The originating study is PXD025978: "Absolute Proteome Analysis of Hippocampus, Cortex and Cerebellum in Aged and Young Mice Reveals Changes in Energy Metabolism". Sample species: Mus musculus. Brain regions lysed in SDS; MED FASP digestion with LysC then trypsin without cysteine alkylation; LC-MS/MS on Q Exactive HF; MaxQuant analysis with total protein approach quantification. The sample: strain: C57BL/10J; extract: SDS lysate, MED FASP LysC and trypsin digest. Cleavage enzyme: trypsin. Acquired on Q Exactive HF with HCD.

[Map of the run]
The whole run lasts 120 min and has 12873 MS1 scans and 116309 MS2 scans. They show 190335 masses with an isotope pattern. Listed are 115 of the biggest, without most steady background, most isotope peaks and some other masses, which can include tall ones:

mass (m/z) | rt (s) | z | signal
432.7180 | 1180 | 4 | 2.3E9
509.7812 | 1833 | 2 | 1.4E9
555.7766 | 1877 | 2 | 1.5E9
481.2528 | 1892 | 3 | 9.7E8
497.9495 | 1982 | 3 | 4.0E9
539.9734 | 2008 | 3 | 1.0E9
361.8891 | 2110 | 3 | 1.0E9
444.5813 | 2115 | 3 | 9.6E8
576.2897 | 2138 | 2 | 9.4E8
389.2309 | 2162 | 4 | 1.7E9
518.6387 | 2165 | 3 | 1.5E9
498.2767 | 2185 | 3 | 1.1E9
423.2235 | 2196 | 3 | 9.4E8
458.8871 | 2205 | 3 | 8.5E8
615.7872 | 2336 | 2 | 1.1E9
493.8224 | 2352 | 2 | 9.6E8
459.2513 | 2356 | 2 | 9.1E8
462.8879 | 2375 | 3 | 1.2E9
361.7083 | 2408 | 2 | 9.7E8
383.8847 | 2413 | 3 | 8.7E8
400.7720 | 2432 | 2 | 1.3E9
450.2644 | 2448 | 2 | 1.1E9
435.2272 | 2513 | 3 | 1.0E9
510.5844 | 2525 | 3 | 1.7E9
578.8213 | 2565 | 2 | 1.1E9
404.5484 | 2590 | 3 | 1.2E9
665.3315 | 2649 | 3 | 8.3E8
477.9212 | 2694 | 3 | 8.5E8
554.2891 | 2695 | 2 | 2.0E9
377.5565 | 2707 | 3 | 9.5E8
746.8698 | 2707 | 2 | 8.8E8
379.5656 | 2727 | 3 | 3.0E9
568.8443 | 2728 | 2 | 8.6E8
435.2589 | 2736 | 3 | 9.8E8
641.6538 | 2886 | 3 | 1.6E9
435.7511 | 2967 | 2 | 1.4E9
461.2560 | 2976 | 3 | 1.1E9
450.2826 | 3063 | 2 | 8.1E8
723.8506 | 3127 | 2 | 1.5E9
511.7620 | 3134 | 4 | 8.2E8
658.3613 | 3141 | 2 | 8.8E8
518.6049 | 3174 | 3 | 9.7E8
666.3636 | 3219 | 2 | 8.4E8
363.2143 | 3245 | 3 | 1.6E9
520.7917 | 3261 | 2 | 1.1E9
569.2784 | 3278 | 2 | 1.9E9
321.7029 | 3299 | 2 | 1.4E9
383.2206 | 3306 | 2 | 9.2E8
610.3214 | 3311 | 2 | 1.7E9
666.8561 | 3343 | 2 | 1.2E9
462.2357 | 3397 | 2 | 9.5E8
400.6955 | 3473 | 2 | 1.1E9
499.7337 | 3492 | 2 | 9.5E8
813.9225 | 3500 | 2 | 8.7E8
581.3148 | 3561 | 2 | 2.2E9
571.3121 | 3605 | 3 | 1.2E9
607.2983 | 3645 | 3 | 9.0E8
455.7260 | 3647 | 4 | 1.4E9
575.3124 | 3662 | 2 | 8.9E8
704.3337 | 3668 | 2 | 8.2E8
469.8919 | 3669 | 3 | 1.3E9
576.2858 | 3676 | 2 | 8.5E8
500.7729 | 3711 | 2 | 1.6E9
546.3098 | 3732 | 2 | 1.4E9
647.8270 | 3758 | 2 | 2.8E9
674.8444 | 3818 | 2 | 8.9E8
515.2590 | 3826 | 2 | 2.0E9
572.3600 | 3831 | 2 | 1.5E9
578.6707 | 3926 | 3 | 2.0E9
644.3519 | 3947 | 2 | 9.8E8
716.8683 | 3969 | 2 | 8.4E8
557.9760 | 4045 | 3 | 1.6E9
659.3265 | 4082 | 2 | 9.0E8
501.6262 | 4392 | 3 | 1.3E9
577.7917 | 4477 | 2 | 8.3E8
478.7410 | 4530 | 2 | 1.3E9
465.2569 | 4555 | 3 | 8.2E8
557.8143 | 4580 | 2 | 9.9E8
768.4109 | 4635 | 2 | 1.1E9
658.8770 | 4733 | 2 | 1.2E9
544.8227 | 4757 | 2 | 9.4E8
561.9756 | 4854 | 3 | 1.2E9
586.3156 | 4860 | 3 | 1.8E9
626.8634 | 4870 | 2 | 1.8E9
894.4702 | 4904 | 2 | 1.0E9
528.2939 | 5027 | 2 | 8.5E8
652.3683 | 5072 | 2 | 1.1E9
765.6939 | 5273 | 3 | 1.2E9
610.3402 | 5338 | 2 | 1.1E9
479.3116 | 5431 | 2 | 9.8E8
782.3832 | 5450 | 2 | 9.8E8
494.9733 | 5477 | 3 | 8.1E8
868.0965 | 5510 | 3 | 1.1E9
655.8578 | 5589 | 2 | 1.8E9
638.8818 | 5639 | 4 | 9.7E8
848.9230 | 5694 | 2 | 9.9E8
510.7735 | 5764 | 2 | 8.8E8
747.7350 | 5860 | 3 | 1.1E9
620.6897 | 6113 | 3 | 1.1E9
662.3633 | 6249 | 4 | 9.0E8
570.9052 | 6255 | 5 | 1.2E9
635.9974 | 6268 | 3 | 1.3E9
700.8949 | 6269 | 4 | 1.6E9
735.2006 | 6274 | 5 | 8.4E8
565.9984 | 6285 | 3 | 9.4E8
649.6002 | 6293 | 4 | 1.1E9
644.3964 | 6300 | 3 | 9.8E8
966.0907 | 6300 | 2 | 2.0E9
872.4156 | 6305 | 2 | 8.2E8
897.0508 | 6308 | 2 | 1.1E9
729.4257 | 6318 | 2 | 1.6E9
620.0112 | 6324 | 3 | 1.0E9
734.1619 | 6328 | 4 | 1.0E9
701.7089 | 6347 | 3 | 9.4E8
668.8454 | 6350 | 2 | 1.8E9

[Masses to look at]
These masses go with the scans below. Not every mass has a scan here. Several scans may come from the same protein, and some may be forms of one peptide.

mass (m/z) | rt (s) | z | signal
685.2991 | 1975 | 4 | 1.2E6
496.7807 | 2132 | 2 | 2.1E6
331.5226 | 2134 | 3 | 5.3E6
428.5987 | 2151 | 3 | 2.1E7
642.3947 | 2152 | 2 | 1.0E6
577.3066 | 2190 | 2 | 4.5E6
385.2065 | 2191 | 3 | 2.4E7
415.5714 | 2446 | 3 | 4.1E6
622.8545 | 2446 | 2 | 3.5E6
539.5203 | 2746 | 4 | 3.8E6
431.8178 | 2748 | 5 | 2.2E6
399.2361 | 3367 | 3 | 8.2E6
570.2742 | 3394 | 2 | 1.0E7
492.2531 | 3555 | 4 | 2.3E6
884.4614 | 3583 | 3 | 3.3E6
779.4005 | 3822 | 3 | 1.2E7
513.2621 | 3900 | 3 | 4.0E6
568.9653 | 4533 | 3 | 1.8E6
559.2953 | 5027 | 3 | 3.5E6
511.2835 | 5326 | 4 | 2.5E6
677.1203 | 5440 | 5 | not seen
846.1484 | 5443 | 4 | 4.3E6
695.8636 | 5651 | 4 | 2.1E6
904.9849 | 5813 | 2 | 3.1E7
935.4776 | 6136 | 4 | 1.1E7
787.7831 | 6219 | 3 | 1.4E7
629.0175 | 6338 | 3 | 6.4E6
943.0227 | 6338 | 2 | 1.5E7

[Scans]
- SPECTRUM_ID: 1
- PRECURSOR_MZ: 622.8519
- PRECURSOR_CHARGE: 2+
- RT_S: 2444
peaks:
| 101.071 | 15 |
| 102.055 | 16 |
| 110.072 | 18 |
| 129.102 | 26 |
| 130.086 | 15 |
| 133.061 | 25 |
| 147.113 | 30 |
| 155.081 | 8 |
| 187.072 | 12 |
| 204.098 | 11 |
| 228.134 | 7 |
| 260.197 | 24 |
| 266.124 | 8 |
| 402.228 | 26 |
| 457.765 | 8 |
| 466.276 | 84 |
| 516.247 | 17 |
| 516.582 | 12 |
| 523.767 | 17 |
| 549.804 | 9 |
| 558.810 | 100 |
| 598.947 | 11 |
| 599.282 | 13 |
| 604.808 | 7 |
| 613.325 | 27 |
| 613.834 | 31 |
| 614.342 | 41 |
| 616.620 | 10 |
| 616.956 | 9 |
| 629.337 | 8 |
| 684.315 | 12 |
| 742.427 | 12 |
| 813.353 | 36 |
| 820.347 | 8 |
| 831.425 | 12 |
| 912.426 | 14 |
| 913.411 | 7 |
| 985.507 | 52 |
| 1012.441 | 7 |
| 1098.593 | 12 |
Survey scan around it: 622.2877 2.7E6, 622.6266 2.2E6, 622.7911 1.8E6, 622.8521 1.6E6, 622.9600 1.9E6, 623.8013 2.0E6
Possible sequences:
1) RSIGTGGIQDLK (prob. 90%)
From: Exocyst complex component 5 (Exoc5, Q3TPX4)
What each peak is: 101.071 = imm. Q; 129.102 = y1-H2O; 130.086 = y1-NH3; 147.113 = y1; 228.134 = internal GGI; 260.197 = y2; 549.804 = b11++; 614.342 = prec-NH3++; 629.337 = b7; 742.427 = b8; 985.507 = b10; 1098.593 = b11

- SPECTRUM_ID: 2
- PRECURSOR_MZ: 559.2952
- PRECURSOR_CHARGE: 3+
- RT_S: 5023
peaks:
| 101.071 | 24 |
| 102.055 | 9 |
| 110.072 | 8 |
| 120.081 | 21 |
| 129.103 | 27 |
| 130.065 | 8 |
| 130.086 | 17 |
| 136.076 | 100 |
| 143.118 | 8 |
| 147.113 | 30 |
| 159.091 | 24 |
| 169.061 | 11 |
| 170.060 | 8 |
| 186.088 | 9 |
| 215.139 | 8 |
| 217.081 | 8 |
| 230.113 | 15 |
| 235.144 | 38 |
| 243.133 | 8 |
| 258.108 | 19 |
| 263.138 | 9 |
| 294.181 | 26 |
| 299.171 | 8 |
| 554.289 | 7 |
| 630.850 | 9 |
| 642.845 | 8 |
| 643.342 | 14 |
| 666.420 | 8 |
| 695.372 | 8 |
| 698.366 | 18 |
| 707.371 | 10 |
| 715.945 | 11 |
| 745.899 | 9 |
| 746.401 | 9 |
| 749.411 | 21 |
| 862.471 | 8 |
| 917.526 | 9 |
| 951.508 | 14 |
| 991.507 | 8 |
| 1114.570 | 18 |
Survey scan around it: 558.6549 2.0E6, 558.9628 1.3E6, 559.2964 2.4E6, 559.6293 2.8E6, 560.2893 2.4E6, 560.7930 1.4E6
Possible sequences:
1) VYQGLYCVAIRDFK at M+1 (prob. 90%)
From: 26S proteasome non-ATPase regulatory subunit 6 (Psmd6, Q99JI4)
What each peak is: 101.071 = imm. Q; 120.081 = imm. F; 129.103 = y1-H2O; 130.086 = y1-NH3; 136.076 = imm. Y; 147.113 = y1; 186.088 = internal QG; 235.144 = a2; 263.138 = b2; 294.181 = y2; 299.171 = internal QGL; 642.845 = y11++; 643.342 = y11++ 13C; 951.508 = y8; 1114.570 = y9

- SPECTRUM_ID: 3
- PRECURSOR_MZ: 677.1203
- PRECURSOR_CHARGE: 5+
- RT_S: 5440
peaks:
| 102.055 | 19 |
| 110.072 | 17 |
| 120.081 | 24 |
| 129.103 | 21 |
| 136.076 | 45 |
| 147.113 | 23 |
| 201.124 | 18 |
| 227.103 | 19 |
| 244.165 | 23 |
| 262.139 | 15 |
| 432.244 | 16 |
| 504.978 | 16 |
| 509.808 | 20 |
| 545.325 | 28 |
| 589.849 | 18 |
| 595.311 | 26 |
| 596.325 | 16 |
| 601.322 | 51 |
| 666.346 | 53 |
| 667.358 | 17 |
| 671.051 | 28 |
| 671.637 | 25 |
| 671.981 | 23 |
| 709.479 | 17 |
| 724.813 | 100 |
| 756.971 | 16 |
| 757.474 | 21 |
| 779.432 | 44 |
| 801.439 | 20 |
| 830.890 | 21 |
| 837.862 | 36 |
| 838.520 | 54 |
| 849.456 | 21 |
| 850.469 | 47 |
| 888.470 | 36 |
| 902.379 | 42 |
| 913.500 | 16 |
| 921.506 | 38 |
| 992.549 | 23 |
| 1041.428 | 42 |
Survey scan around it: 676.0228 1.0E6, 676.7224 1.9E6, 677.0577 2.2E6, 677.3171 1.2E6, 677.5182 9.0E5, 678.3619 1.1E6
Possible sequences:
1) DAHRYGMRGMSADPEEYDLADLSSLPEIDK (prob. 90%)
From: NADPH--cytochrome P450 reductase (Por, P37040)
What each peak is: 102.055 = imm. E; 110.072 = imm. H; 129.103 = y1-H2O; 136.076 = imm. Y; 147.113 = y1; 262.139 = y2; 601.322 = y5; 724.813 = b13++; 801.439 = y7; 837.862 = b15++; 888.470 = y8; 902.379 = b16++; 1041.428 = b18++

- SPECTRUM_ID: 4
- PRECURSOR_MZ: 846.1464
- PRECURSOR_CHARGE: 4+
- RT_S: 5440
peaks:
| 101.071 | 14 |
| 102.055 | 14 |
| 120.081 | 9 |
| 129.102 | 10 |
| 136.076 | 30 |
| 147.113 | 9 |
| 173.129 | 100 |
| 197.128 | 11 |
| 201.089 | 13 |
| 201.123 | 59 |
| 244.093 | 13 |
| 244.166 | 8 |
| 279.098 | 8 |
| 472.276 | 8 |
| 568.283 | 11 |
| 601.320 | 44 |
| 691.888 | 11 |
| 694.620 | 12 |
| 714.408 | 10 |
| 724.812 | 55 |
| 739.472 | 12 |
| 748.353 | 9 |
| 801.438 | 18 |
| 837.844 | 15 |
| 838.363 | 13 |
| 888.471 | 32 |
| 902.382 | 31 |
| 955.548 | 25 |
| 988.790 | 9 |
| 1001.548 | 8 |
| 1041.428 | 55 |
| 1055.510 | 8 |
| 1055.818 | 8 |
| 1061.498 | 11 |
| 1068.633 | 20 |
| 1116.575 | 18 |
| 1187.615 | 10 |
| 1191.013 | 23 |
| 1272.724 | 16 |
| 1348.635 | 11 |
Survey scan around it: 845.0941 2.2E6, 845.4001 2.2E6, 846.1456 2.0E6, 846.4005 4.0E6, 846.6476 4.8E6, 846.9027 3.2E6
Same neutral mass as scan 3, in a different charge state and at about the same time. Shared peaks include that scan's b13++, b16++, b18++, y1, y5, y7 and y8.
Possible sequences:
1) DAHRYGMRGMSADPEEYDLADLSSLPEIDK (prob. 90%)
From: NADPH--cytochrome P450 reductase (Por, P37040)
What each peak is: 102.055 = imm. E; 129.102 = y1-H2O; 136.076 = imm. Y; 147.113 = y1; 173.129 = internal LS-CO; 201.123 = internal LS; 279.098 = internal YD; 601.320 = y5; 694.620 = b18+++; 714.408 = y6; 724.812 = b13++; 801.438 = y7; 888.471 = y8; 902.382 = b16++; 1001.548 = y9; 1041.428 = b18++; 1116.575 = y10; 1187.615 = y11; 1191.013 = b21++

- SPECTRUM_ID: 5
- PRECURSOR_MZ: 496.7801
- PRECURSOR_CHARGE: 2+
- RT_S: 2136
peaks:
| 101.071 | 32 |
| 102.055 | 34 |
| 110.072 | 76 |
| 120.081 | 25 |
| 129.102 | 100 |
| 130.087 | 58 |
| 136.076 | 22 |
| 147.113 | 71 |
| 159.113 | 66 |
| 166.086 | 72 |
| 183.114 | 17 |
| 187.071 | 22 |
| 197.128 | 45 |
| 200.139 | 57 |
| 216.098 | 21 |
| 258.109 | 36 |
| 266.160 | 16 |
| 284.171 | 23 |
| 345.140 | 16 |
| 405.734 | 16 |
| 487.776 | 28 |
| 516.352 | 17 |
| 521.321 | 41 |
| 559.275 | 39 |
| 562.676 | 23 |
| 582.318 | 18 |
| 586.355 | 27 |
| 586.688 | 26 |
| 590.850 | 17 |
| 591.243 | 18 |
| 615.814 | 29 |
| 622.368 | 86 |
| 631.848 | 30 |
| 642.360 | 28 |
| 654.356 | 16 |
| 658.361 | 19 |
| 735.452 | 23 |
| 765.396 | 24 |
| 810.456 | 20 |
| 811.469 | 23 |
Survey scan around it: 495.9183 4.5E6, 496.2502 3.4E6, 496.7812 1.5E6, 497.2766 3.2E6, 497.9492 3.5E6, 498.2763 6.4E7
Possible sequences:
1) EGALTAFRK (prob. 99%)
From: 26S proteasome non-ATPase regulatory subunit 6 (Psmd6, Q99JI4)
What each peak is: 102.055 = a1; 120.081 = imm. F; 129.102 = y1-H2O; 130.087 = y1-NH3; 147.113 = y1; 187.071 = b2; 258.109 = b3; 487.776 = prec-H2O++; 521.321 = y4; 622.368 = y5; 735.452 = y6

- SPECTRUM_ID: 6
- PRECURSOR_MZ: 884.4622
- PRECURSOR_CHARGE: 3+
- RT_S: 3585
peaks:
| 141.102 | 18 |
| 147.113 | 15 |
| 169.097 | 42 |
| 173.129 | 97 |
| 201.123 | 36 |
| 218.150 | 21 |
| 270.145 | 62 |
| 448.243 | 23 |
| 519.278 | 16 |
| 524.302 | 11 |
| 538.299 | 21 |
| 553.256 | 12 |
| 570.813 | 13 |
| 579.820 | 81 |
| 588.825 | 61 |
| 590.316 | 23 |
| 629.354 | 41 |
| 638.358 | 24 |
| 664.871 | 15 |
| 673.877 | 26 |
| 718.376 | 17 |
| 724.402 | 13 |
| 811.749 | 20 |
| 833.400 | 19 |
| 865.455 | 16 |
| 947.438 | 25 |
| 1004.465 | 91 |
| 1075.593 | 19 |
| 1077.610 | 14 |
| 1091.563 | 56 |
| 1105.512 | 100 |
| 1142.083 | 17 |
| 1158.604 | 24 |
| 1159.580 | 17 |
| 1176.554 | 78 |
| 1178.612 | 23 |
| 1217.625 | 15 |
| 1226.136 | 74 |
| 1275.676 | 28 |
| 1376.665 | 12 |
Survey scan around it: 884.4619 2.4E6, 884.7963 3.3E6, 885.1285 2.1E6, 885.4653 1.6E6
Possible sequences:
1) TVPATPPRTGSPLTVATGNDQAATEAK (prob. 98%)
From: SH3-containing GRB2-like protein 3-interacting protein 1 (Sgip1, Q8VD37)
What each peak is: 141.102 = internal PA-CO; 147.113 = y1; 169.097 = internal PA; 173.129 = a2; 201.123 = b2; 218.150 = y2; 270.145 = internal PAT; 448.243 = y4; 519.278 = y5; 553.256 = y11++; 590.316 = y6; 629.354 = b13-H2O++; 638.358 = b13++; 718.376 = y7; 833.400 = y8; 947.438 = y9; 1004.465 = y10; 1091.563 = y22++; 1105.512 = y11; 1142.083 = y23++; 1176.554 = y12; 1217.625 = b25++; 1226.136 = y25++; 1275.676 = y26++; 1376.665 = y14

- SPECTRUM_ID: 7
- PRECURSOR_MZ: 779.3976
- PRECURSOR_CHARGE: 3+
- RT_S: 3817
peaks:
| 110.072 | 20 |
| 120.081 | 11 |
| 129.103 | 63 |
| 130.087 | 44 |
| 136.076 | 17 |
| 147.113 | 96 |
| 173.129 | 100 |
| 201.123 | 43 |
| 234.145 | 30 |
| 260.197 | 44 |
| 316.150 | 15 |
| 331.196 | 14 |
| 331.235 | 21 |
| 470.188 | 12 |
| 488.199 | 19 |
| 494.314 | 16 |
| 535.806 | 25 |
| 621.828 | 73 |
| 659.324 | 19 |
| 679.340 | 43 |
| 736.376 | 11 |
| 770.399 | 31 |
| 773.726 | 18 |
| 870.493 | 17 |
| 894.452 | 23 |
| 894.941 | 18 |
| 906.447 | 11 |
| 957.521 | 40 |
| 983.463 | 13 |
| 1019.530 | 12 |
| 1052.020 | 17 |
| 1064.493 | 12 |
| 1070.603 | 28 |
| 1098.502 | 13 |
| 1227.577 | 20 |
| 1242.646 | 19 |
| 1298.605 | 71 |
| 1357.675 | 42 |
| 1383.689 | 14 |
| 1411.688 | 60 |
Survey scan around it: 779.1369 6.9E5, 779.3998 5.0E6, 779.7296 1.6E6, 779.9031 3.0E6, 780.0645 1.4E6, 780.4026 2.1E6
Possible sequences:
1) LNQGTERHLMHLELDISDSK (prob. 90%)
From: NADPH--cytochrome P450 reductase (Por, P37040)
What each peak is: 110.072 = imm. H; 129.103 = y1-H2O; 130.087 = y1-NH3; 147.113 = y1; 234.145 = y2; 316.150 = internal DIS; 659.324 = b11++; 773.726 = prec-NH3+++; 894.452 = b15++; 906.447 = y8; 1019.530 = y9; 1052.020 = b18++; 1383.689 = y12-NH3

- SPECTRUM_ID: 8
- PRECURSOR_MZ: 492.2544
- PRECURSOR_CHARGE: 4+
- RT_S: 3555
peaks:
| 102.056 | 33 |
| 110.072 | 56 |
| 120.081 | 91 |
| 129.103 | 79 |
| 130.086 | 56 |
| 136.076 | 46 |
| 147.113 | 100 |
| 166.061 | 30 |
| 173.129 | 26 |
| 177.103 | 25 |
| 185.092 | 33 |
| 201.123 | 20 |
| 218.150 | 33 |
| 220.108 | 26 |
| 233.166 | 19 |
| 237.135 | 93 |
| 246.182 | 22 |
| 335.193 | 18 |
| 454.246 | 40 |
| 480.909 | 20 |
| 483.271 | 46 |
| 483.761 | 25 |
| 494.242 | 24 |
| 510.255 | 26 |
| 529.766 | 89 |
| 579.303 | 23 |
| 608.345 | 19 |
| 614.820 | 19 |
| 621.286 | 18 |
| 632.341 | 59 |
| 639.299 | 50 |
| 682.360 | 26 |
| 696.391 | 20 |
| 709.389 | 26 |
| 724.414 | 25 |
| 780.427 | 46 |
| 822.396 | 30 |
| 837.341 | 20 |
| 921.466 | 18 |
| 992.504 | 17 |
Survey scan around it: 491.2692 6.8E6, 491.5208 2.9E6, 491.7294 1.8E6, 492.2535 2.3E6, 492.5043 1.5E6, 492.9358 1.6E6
Possible sequences:
1) VHPNSVHICAVAVEYEAK (prob. 99%)
From: NADPH--cytochrome P450 reductase (Por, P37040)
What each peak is: 102.056 = imm. E; 110.072 = imm. H; 129.103 = y1-H2O; 130.086 = y1-NH3; 136.076 = imm. Y; 147.113 = y1; 201.123 = y2-NH3; 218.150 = y2; 237.135 = b2; 494.242 = b9++; 510.255 = y4; 529.766 = b10++; 579.303 = b11++; 614.820 = b12++; 621.286 = y5-H2O; 639.299 = y5

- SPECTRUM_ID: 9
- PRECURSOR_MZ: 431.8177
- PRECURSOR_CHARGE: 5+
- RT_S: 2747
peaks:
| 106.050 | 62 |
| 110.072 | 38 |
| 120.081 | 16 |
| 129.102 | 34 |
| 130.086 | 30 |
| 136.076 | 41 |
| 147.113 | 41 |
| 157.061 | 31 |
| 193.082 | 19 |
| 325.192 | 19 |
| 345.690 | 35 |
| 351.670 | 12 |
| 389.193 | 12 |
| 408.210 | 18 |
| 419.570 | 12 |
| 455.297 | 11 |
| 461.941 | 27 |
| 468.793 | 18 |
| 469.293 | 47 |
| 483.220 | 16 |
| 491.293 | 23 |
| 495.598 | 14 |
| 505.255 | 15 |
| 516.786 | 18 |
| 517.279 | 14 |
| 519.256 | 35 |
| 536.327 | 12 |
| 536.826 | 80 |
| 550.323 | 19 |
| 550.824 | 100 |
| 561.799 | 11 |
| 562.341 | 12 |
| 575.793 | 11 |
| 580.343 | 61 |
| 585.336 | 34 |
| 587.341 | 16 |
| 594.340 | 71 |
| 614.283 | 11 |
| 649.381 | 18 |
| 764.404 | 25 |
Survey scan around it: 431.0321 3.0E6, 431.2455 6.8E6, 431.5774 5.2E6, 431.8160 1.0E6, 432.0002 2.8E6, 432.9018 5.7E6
Possible sequences:
1) LIHEGGAHIYVCGDARNMAK (prob. 90%)
From: NADPH--cytochrome P450 reductase (Por, P37040)
What each peak is: 110.072 = imm. H; 129.102 = y1-H2O; 130.086 = y1-NH3; 136.076 = imm. Y; 147.113 = y1; 345.690 = y6++; 408.210 = b8++; 483.220 = y9++; 614.283 = y11++

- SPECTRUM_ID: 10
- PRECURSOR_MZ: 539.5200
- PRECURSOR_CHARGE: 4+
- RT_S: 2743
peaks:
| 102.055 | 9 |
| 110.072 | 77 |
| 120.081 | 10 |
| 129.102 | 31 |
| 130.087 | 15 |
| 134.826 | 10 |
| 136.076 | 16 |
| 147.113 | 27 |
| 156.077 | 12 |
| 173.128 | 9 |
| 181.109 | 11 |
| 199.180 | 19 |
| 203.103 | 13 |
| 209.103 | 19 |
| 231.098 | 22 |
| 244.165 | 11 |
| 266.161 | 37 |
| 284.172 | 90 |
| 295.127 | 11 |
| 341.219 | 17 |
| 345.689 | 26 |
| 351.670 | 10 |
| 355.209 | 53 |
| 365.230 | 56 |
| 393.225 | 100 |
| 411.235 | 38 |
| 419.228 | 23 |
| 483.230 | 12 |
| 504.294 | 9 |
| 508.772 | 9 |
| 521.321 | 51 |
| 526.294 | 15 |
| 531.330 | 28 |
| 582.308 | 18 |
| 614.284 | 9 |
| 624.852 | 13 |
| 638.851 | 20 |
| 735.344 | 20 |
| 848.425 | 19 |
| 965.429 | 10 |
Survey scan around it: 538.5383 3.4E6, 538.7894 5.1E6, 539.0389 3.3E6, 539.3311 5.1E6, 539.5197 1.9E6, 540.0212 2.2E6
Same neutral mass as scan 9, at another charge and at about the same time. Shared peaks include that scan's y1, y6++ and y11++.
Possible sequences:
1) LIHEGGAHIYVCGDARNMAK (prob. 60%)
From: NADPH--cytochrome P450 reductase (Por, P37040), if the peptide is right
What each peak is: 102.055 = imm. E; 110.072 = imm. H; 129.102 = y1-H2O; 130.087 = y1-NH3; 136.076 = imm. Y; 147.113 = y1; 199.180 = a2; 345.689 = y6++; 614.284 = y11++; 965.429 = y9

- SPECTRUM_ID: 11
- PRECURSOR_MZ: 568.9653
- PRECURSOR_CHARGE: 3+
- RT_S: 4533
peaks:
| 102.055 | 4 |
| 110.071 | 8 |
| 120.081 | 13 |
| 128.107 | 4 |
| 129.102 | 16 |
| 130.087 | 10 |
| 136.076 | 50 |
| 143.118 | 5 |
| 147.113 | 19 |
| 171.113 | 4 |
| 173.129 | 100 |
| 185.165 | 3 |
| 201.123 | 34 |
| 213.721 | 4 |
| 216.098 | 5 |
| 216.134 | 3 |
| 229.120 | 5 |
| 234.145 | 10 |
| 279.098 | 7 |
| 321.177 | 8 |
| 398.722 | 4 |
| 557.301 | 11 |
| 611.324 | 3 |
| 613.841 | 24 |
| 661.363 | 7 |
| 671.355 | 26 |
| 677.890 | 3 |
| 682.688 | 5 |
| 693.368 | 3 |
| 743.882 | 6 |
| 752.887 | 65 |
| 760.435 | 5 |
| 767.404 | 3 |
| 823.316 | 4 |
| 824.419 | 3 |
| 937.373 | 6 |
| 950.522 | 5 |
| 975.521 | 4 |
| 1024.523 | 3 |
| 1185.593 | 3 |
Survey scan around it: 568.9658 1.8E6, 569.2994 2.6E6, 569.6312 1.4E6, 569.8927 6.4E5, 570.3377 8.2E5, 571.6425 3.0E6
Possible sequences:
1) SLYDLYTRTTGLSSK (prob. 99%)
From: Exocyst complex component 5 (Exoc5, Q3TPX4)
What each peak is: 129.102 = y1-H2O; 130.087 = y1-NH3; 136.076 = imm. Y; 143.118 = internal GL-CO; 147.113 = y1; 171.113 = internal GL; 173.129 = a2; 201.123 = b2; 216.134 = y2-H2O; 229.120 = internal DL; 234.145 = y2; 279.098 = internal YD; 321.177 = y3; 557.301 = y10++; 613.841 = y11++; 671.355 = y12++; 743.882 = y13-H2O++; 752.887 = y13++; 950.522 = y9

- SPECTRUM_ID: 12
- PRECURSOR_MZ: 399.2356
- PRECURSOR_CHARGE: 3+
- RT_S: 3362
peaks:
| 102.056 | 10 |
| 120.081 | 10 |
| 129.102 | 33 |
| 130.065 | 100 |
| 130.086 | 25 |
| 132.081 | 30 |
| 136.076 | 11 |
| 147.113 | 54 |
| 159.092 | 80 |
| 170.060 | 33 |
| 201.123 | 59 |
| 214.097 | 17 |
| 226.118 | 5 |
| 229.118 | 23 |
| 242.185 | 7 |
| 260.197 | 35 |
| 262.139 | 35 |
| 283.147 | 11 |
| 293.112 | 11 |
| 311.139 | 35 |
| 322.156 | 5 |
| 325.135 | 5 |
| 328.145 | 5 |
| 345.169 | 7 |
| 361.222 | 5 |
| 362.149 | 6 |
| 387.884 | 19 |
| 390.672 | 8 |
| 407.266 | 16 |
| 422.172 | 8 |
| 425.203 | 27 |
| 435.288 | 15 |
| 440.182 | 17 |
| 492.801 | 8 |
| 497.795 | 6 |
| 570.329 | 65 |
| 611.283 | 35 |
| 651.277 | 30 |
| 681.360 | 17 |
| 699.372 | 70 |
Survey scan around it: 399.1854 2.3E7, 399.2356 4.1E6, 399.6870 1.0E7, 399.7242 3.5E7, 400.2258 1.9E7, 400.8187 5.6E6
Possible sequences:
1) NPDLRIAQLR (prob. 60%)
2) LSTSRDFKIK at M+1 (prob. 10%)
From: 26S proteasome non-ATPase regulatory subunit 6 (Psmd6, Q99JI4), if the peptide is right
What each peak is (first sequence): 361.222 = y9+++; 435.288 = y7++; 492.801 = y8++

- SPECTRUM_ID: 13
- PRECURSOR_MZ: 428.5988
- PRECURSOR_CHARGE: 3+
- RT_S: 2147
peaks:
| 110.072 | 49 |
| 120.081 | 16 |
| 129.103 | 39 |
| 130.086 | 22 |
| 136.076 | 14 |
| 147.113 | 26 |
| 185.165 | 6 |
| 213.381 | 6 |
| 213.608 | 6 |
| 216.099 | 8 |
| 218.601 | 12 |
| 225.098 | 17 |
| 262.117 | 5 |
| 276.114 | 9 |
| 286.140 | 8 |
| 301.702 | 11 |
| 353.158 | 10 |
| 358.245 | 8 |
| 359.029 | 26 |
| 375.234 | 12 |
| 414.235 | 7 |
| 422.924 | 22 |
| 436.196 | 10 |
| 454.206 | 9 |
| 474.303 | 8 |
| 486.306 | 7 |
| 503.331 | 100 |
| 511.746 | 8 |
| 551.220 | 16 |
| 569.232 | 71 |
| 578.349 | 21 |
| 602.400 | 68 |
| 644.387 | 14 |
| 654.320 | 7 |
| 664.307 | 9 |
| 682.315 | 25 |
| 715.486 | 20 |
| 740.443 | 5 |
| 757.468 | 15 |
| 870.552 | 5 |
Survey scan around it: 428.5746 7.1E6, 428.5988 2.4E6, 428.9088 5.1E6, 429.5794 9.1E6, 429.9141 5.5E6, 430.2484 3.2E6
Possible sequences:
1) KGDLLLNRVQK (prob. 99%)
From: 26S proteasome non-ATPase regulatory subunit 6 (Psmd6, Q99JI4)
What each peak is: 129.103 = y1-H2O; 130.086 = y1-NH3; 147.113 = y1; 414.235 = b4; 422.924 = prec-NH3+++; 578.349 = y10++; 644.387 = y5; 740.443 = y6-NH3; 757.468 = y6; 870.552 = y7
Apparently also in the isolation window: HSQTDLVSRLK (3+), giving 225.098 = b2; 353.158 = b3; 454.206 = b4; 503.331 = y4; 569.232 = b5; 602.400 = y5; 682.315 = b6; 715.486 = y6

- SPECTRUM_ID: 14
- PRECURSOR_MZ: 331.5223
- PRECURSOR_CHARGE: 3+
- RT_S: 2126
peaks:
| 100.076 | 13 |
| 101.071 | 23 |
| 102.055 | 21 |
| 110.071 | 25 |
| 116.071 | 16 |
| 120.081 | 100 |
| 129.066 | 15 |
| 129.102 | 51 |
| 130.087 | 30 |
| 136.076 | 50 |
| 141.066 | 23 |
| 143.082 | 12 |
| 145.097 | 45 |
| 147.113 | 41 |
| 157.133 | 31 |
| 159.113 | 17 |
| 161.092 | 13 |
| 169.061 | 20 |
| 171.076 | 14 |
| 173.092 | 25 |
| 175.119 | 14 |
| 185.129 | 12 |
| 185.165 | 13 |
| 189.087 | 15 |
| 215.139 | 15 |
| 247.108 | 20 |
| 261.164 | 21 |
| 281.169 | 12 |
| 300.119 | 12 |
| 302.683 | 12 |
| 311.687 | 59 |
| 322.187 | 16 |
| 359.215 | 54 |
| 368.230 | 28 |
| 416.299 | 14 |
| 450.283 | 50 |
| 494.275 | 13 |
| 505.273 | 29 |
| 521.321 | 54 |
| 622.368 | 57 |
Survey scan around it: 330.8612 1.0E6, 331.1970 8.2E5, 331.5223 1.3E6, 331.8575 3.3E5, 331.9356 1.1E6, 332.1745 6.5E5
Same neutral mass as scan 5, at another charge and at about the same time. Recurring here: scan 5's y1, y4 and y5.
Possible sequences:
1) EGALTAFRK (prob. 99%)
From: 26S proteasome non-ATPase regulatory subunit 6 (Psmd6, Q99JI4)
What each peak is: 101.071 = internal GA-CO; 102.055 = a1; 120.081 = imm. F; 129.066 = internal GA; 129.102 = y1-H2O; 130.087 = y1-NH3; 145.097 = internal TA-CO; 147.113 = y1; 157.133 = internal AL-CO; 169.061 = b2-H2O; 173.092 = internal TA; 185.129 = internal AL; 215.139 = internal LT; 261.164 = y4++; 302.683 = y5-H2O++; 311.687 = y5++; 368.230 = y6++; 450.283 = y3; 521.321 = y4; 622.368 = y5

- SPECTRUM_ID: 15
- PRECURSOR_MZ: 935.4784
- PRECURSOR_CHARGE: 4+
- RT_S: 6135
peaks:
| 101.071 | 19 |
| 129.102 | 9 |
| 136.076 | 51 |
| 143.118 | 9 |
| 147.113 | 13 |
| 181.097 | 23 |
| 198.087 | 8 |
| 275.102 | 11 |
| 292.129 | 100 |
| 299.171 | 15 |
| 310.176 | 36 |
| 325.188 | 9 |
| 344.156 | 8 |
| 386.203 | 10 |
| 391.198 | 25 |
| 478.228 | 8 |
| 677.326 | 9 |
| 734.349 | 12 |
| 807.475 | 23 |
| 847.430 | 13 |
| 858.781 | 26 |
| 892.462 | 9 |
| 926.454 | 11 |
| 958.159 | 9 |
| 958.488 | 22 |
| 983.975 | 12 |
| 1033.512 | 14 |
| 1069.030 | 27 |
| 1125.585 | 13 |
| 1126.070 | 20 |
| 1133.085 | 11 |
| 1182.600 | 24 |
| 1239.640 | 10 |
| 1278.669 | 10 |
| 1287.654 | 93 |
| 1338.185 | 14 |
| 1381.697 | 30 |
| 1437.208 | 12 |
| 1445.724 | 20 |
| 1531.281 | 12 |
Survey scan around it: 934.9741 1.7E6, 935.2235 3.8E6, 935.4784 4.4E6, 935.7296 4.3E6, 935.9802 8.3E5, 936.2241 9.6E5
Possible sequences:
1) YQVSAQGIQSTPLNLAVNWRCEPASTDLRIDYK at M+2 (prob. 98%)
From: SH3-containing GRB2-like protein 3-interacting protein 1 (Sgip1, Q8VD37)
What each peak is: 101.071 = imm. Q; 129.102 = y1-H2O; 136.076 = imm. Y; 147.113 = y1; 275.102 = b2-NH3; 292.129 = b2; 299.171 = internal QGI; 310.176 = y2; 325.188 = internal PLN; 344.156 = internal SAQG; 386.203 = internal QVSA; 391.198 = b3; 478.228 = b4; 677.326 = b6; 734.349 = b7; 807.475 = y6; 847.430 = b8; 858.781 = y22+++; 892.462 = y23+++; 983.975 = y16++; 1033.512 = y17++; 1069.030 = y18++; 1125.585 = y19++; 1182.600 = y20++; 1278.669 = y11; 1287.654 = y22++; 1338.185 = y23++; 1381.697 = y24++; 1437.208 = y25-NH3++; 1445.724 = y25++

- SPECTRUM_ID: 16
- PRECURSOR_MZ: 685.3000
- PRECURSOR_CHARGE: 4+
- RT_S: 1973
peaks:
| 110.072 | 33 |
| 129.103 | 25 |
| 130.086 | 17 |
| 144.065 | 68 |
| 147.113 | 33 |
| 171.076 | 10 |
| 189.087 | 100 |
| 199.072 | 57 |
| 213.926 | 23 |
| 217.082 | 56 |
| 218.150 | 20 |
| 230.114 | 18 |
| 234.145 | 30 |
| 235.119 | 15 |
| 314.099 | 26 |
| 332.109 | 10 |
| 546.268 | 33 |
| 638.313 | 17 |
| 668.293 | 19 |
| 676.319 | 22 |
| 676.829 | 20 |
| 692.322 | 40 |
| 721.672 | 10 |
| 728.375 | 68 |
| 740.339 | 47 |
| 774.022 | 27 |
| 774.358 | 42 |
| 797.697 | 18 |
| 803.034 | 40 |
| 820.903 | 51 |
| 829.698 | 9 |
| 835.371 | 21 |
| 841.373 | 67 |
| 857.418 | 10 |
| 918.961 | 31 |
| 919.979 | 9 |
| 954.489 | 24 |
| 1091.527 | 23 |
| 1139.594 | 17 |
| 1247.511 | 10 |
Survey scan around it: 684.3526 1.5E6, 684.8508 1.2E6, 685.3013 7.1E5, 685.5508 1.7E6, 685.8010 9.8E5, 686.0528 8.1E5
Possible sequences:
1) DTDSTGSPDRDGMQPSPHEPPYHSK (prob. 90%)
From: SH3-containing GRB2-like protein 3-interacting protein 1 (Sgip1, Q8VD37)
What each peak is: 110.072 = imm. H; 129.103 = y1-H2O; 130.086 = y1-NH3; 147.113 = y1; 189.087 = a2; 199.072 = b2-H2O; 217.082 = b2; 234.145 = y2; 235.119 = internal PH; 314.099 = b3-H2O; 332.109 = b3; 546.268 = y9++; 638.313 = y11++; 692.322 = y18+++; 728.375 = y6; 740.339 = y20+++; 774.022 = y21+++; 774.358 = y21+++ 13C; 803.034 = y22+++; 841.373 = y23+++; 857.418 = y7; 1091.527 = y9

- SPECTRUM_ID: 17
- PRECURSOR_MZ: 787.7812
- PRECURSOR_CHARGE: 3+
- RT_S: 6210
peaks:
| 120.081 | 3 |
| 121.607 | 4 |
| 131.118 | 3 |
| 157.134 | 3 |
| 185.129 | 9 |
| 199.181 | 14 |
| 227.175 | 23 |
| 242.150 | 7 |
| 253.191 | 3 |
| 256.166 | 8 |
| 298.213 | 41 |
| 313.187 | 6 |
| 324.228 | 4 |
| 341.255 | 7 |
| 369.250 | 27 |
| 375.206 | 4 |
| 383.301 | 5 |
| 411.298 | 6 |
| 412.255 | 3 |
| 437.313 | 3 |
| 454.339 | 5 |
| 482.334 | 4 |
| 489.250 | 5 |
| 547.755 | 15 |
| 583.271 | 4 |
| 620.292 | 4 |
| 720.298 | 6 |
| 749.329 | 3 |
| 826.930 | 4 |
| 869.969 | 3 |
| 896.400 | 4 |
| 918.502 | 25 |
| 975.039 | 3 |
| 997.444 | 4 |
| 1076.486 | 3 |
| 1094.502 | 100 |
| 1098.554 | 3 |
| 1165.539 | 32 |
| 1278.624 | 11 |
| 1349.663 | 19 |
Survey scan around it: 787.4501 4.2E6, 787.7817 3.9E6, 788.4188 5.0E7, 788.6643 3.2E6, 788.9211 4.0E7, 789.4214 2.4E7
Possible sequences:
1) LQAVLPPAVWNAEQQRILWK at M+1 (prob. 85%)
From: SH3-containing GRB2-like protein 3-interacting protein 1 (Sgip1, Q8VD37)
What each peak is: 242.150 = b2; 313.187 = b3; 412.255 = b4; 869.969 = y14++; 918.502 = y15++; 975.039 = y16++

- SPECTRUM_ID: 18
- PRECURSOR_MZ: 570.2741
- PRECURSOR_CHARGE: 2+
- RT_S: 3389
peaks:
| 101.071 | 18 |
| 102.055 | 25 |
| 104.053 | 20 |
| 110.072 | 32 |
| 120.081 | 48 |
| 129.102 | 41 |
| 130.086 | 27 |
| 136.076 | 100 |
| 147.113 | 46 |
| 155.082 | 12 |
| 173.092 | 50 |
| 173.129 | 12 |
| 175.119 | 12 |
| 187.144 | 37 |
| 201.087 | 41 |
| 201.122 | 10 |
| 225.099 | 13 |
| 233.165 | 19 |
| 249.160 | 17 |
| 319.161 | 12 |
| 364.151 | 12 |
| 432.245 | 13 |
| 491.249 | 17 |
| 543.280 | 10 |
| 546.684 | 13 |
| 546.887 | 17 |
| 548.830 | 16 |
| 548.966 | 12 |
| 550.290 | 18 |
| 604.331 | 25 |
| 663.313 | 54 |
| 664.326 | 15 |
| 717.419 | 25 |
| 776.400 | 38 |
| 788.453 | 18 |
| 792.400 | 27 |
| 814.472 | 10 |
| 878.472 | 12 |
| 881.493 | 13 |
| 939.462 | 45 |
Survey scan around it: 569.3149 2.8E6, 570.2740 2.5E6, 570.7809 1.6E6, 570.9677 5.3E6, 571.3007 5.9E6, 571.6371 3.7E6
Possible sequences:
1) AEYLCQIGDK (prob. 99%)
From: 26S proteasome non-ATPase regulatory subunit 6 (Psmd6, Q99JI4)
What each peak is: 101.071 = imm. Q; 102.055 = imm. E; 129.102 = y1-H2O; 130.086 = y1-NH3; 136.076 = imm. Y; 147.113 = y1; 173.092 = a2; 201.087 = b2; 319.161 = y3; 364.151 = b3; 432.245 = y4; 543.280 = y5-NH3; 663.313 = y6; 776.400 = y7; 939.462 = y8

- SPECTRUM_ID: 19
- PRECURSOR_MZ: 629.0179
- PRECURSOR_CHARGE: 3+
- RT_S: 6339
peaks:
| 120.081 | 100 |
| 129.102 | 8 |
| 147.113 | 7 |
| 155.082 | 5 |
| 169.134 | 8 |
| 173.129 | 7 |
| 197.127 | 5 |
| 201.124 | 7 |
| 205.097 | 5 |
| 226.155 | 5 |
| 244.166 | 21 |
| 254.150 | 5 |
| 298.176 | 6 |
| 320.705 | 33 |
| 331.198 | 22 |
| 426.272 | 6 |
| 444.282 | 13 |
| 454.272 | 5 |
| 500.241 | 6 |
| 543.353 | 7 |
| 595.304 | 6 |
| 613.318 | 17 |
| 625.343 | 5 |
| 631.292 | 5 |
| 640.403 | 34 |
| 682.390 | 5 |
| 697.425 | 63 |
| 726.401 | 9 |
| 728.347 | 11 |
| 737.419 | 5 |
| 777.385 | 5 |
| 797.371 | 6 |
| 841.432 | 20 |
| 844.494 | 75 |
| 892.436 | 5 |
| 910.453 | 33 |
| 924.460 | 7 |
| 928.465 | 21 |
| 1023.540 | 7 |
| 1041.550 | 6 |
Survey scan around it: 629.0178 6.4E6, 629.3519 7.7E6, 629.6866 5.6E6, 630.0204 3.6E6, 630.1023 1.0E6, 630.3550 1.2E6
Possible sequences:
1) LPSISDLDSIFGPVLSPK (prob. 98%)
From: SH3-containing GRB2-like protein 3-interacting protein 1 (Sgip1, Q8VD37)
What each peak is: 120.081 = imm. F; 129.102 = y1-H2O; 147.113 = y1; 155.082 = internal GP; 169.134 = internal PV-CO; 173.129 = internal SI-CO; 197.127 = internal PV; 201.124 = internal SI; 205.097 = internal FG; 226.155 = y2-H2O; 244.166 = y2; 254.150 = internal GPV; 298.176 = b3; 320.705 = y6++; 331.198 = y3; 426.272 = y4-H2O; 444.282 = y4; 543.353 = y5; 595.304 = b6-H2O; 613.318 = b6; 640.403 = y6; 697.425 = y7; 726.401 = b7; 841.432 = b8; 844.494 = y8; 910.453 = b9-H2O; 928.465 = b9; 1023.540 = b10-H2O; 1041.550 = b10

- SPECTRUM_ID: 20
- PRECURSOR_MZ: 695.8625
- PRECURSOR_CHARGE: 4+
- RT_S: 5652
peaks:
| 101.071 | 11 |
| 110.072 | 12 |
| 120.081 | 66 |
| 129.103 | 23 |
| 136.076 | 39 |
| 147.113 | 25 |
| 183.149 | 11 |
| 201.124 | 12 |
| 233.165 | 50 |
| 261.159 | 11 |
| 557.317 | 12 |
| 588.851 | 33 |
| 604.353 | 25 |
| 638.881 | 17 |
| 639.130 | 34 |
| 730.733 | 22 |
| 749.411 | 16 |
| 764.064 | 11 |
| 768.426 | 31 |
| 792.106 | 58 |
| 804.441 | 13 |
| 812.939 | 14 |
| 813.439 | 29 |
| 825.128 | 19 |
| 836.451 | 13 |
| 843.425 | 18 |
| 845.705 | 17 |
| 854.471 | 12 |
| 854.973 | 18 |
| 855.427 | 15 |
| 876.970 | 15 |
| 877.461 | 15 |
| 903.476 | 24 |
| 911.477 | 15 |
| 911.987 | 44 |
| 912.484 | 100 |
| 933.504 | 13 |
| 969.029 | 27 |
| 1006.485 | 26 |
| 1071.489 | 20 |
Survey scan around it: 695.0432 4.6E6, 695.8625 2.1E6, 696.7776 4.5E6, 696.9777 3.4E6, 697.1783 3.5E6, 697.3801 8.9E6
Possible sequences:
1) EGSSLQNQALQTLQERLHEADATLK (prob. 90%)
From: Golgin subfamily A member 5 (Golga5, Q9QYE6)
What each peak is: 101.071 = imm. Q; 110.072 = imm. H; 129.103 = y1-H2O; 147.113 = y1; 812.939 = y14++; 836.451 = y22+++; 876.970 = y15++; 933.504 = y16++; 969.029 = y17++

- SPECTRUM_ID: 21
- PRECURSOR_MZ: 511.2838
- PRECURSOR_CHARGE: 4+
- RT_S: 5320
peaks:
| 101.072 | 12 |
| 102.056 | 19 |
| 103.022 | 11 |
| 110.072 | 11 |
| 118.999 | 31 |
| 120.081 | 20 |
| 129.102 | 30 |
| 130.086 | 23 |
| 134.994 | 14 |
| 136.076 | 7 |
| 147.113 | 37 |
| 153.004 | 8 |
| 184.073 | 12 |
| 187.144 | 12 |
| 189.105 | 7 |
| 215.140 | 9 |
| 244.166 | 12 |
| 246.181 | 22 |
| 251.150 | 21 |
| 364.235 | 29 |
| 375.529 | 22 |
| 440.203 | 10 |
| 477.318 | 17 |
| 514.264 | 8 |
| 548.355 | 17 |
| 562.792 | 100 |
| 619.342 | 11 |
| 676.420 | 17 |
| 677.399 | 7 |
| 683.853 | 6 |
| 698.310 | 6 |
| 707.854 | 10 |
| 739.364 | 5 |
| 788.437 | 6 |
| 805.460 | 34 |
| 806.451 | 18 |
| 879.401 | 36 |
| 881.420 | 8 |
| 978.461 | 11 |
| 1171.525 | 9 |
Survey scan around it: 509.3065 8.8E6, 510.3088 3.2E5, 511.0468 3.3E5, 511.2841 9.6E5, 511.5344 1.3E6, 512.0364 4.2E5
Possible sequences:
1) LHLIAQELPFDRFSEVK (prob. 99%)
From: Exocyst complex component 5 (Exoc5, Q3TPX4)
What each peak is: 101.072 = imm. Q; 102.056 = imm. E; 110.072 = imm. H; 120.081 = imm. F; 129.102 = y1-H2O; 130.086 = y1-NH3; 147.113 = y1; 246.181 = y2; 251.150 = b2; 364.235 = b3; 375.529 = y9+++; 477.318 = b4; 514.264 = y8++; 548.355 = b5; 562.792 = y9++; 676.420 = b6; 683.853 = y11++; 739.364 = y12-NH3++; 788.437 = b7-NH3; 805.460 = b7

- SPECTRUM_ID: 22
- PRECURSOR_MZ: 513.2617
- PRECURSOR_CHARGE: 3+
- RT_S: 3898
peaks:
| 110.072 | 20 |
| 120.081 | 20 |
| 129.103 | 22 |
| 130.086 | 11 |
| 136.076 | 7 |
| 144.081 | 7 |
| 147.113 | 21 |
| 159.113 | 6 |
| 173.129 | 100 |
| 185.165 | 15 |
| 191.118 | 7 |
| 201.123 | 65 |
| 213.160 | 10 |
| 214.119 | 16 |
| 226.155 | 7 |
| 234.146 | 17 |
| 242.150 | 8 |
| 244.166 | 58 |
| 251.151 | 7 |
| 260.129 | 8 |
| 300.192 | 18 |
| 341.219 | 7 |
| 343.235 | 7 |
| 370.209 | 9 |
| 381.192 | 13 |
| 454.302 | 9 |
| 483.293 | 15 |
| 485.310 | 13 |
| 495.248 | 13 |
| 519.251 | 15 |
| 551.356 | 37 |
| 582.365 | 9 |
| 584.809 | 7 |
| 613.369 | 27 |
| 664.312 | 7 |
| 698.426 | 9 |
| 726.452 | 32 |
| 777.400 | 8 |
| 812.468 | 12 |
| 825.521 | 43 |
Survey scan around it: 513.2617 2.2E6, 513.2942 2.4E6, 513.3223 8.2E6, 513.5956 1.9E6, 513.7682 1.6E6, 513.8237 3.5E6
Against scan 7, the neutral mass is about 798.41 Da lighter. Recurring here: that scan's y1 and y2. Shifted by that mass, divided by the ion's charge: that scan's b15++ to 495.248 (b8++ here).
Possible sequences:
1) HLMHLELDISDSK (prob. 99%)
From: NADPH--cytochrome P450 reductase (Por, P37040)
What each peak is: 110.072 = imm. H; 129.103 = y1-H2O; 130.086 = y1-NH3; 147.113 = y1; 234.146 = y2; 251.151 = b2; 260.129 = b4++; 381.192 = b6++; 495.248 = b8++; 519.251 = b4; 664.312 = y6; 777.400 = y7
Apparently also in the isolation window: SIVLQAAVPK (2+), giving 201.123 = b2; 244.166 = y2; 300.192 = b3; 343.235 = y3; 485.310 = y5; 613.369 = y6; 726.452 = y7; 825.521 = y8

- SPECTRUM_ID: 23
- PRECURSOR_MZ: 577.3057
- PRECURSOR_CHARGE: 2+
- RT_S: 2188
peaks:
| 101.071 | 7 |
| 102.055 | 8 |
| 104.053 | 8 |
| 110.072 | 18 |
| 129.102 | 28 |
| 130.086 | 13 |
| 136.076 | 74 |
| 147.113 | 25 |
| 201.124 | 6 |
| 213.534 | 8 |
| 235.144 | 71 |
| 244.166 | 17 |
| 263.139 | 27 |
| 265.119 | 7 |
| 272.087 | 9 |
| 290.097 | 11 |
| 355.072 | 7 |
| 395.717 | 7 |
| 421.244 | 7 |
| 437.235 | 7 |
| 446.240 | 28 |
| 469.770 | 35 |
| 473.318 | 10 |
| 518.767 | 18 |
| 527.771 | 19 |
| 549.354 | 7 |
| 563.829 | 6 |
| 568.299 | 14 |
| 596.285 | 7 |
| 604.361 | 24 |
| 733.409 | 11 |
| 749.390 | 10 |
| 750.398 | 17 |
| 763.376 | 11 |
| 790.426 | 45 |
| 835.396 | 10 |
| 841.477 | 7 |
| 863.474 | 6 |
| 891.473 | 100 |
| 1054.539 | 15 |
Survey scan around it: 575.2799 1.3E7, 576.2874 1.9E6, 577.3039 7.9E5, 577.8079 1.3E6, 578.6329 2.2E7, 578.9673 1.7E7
Possible sequences:
1) VYTGEMGRLK (prob. 99%)
From: NADPH--cytochrome P450 reductase (Por, P37040)
What each peak is: 102.055 = imm. E; 104.053 = imm. M; 129.102 = y1-H2O; 130.086 = y1-NH3; 136.076 = imm. Y; 147.113 = y1; 235.144 = a2; 263.139 = b2; 265.119 = internal YT; 395.717 = y7++; 437.235 = y8-H2O++; 446.240 = y8++; 473.318 = y4; 518.767 = y9-H2O++; 527.771 = y9++; 568.299 = prec-H2O++; 604.361 = y5; 733.409 = y6; 790.426 = y7; 891.473 = y8; 1054.539 = y9

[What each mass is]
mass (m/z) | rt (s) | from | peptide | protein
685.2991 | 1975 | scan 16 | DTDSTGSPDRDGMQPSPHEPPYHSK | Sgip1
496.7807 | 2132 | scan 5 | EGALTAFRK | Psmd6
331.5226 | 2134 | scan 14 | EGALTAFRK | Psmd6
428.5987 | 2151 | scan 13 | KGDLLLNRVQK | Psmd6
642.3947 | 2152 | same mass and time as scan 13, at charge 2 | KGDLLLNRVQK | Psmd6
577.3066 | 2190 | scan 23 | VYTGEMGRLK | Por
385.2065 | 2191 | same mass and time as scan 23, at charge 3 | VYTGEMGRLK | Por
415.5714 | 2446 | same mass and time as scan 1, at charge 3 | RSIGTGGIQDLK | Exoc5
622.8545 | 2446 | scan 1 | RSIGTGGIQDLK | Exoc5
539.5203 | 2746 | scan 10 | LIHEGGAHIYVCGDARNMAK (uncertain) | Por, if the peptide is right
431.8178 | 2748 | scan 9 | LIHEGGAHIYVCGDARNMAK | Por
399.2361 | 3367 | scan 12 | NPDLRIAQLR (uncertain) | Psmd6, if the peptide is right
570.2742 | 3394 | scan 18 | AEYLCQIGDK | Psmd6
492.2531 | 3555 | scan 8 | VHPNSVHICAVAVEYEAK | Por
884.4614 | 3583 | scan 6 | TVPATPPRTGSPLTVATGNDQAATEAK | Sgip1
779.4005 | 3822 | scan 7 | LNQGTERHLMHLELDISDSK | Por
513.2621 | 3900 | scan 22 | HLMHLELDISDSK | Por
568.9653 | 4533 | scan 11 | SLYDLYTRTTGLSSK | Exoc5
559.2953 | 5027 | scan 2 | VYQGLYCVAIRDFK at M+1 | Psmd6
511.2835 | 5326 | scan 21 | LHLIAQELPFDRFSEVK | Exoc5
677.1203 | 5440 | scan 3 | DAHRYGMRGMSADPEEYDLADLSSLPEIDK | Por
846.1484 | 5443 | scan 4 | DAHRYGMRGMSADPEEYDLADLSSLPEIDK | Por
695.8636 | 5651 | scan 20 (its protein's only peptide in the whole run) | EGSSLQNQALQTLQERLHEADATLK | Golga5 (rests on one peptide)
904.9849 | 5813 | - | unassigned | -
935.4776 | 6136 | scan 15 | YQVSAQGIQSTPLNLAVNWRCEPASTDLRIDYK at M+2 | Sgip1
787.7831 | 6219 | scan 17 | LQAVLPPAVWNAEQQRILWK at M+1 | Sgip1
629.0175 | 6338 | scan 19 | LPSISDLDSIFGPVLSPK | Sgip1
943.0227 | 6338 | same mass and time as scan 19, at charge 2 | LPSISDLDSIFGPVLSPK | Sgip1

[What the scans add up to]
- Scans 1, 11 and 21: 3 peptides of Exocyst complex component 5 (Exoc5, Q3TPX4). These scans cover residues 166-182, 306-320 and 377-388 of its 708 residues.
- Scans 2, 5, 13, 14 and 18: 4 peptides of 26S proteasome non-ATPase regulatory subunit 6 (Psmd6, Q99JI4). These scans cover residues 108-126, 182-195 and 372-382 of its 389 residues. Scan 12 may belong here too.
- Scans 3, 4, 7, 8, 9, 22 and 23: 6 peptides of NADPH--cytochrome P450 reductase (Por, P37040). These scans cover residues 101-130, 258-267, 292-311, 464-481 and 619-638 of its 678 residues. Scan 10 may belong here too.
- Scans 6, 15, 16, 17 and 19: 5 peptides of SH3-containing GRB2-like protein 3-interacting protein 1 (Sgip1, Q8VD37). These scans cover residues 21-45, 255-281, 285-302, 654-686 and 714-733 of its 806 residues.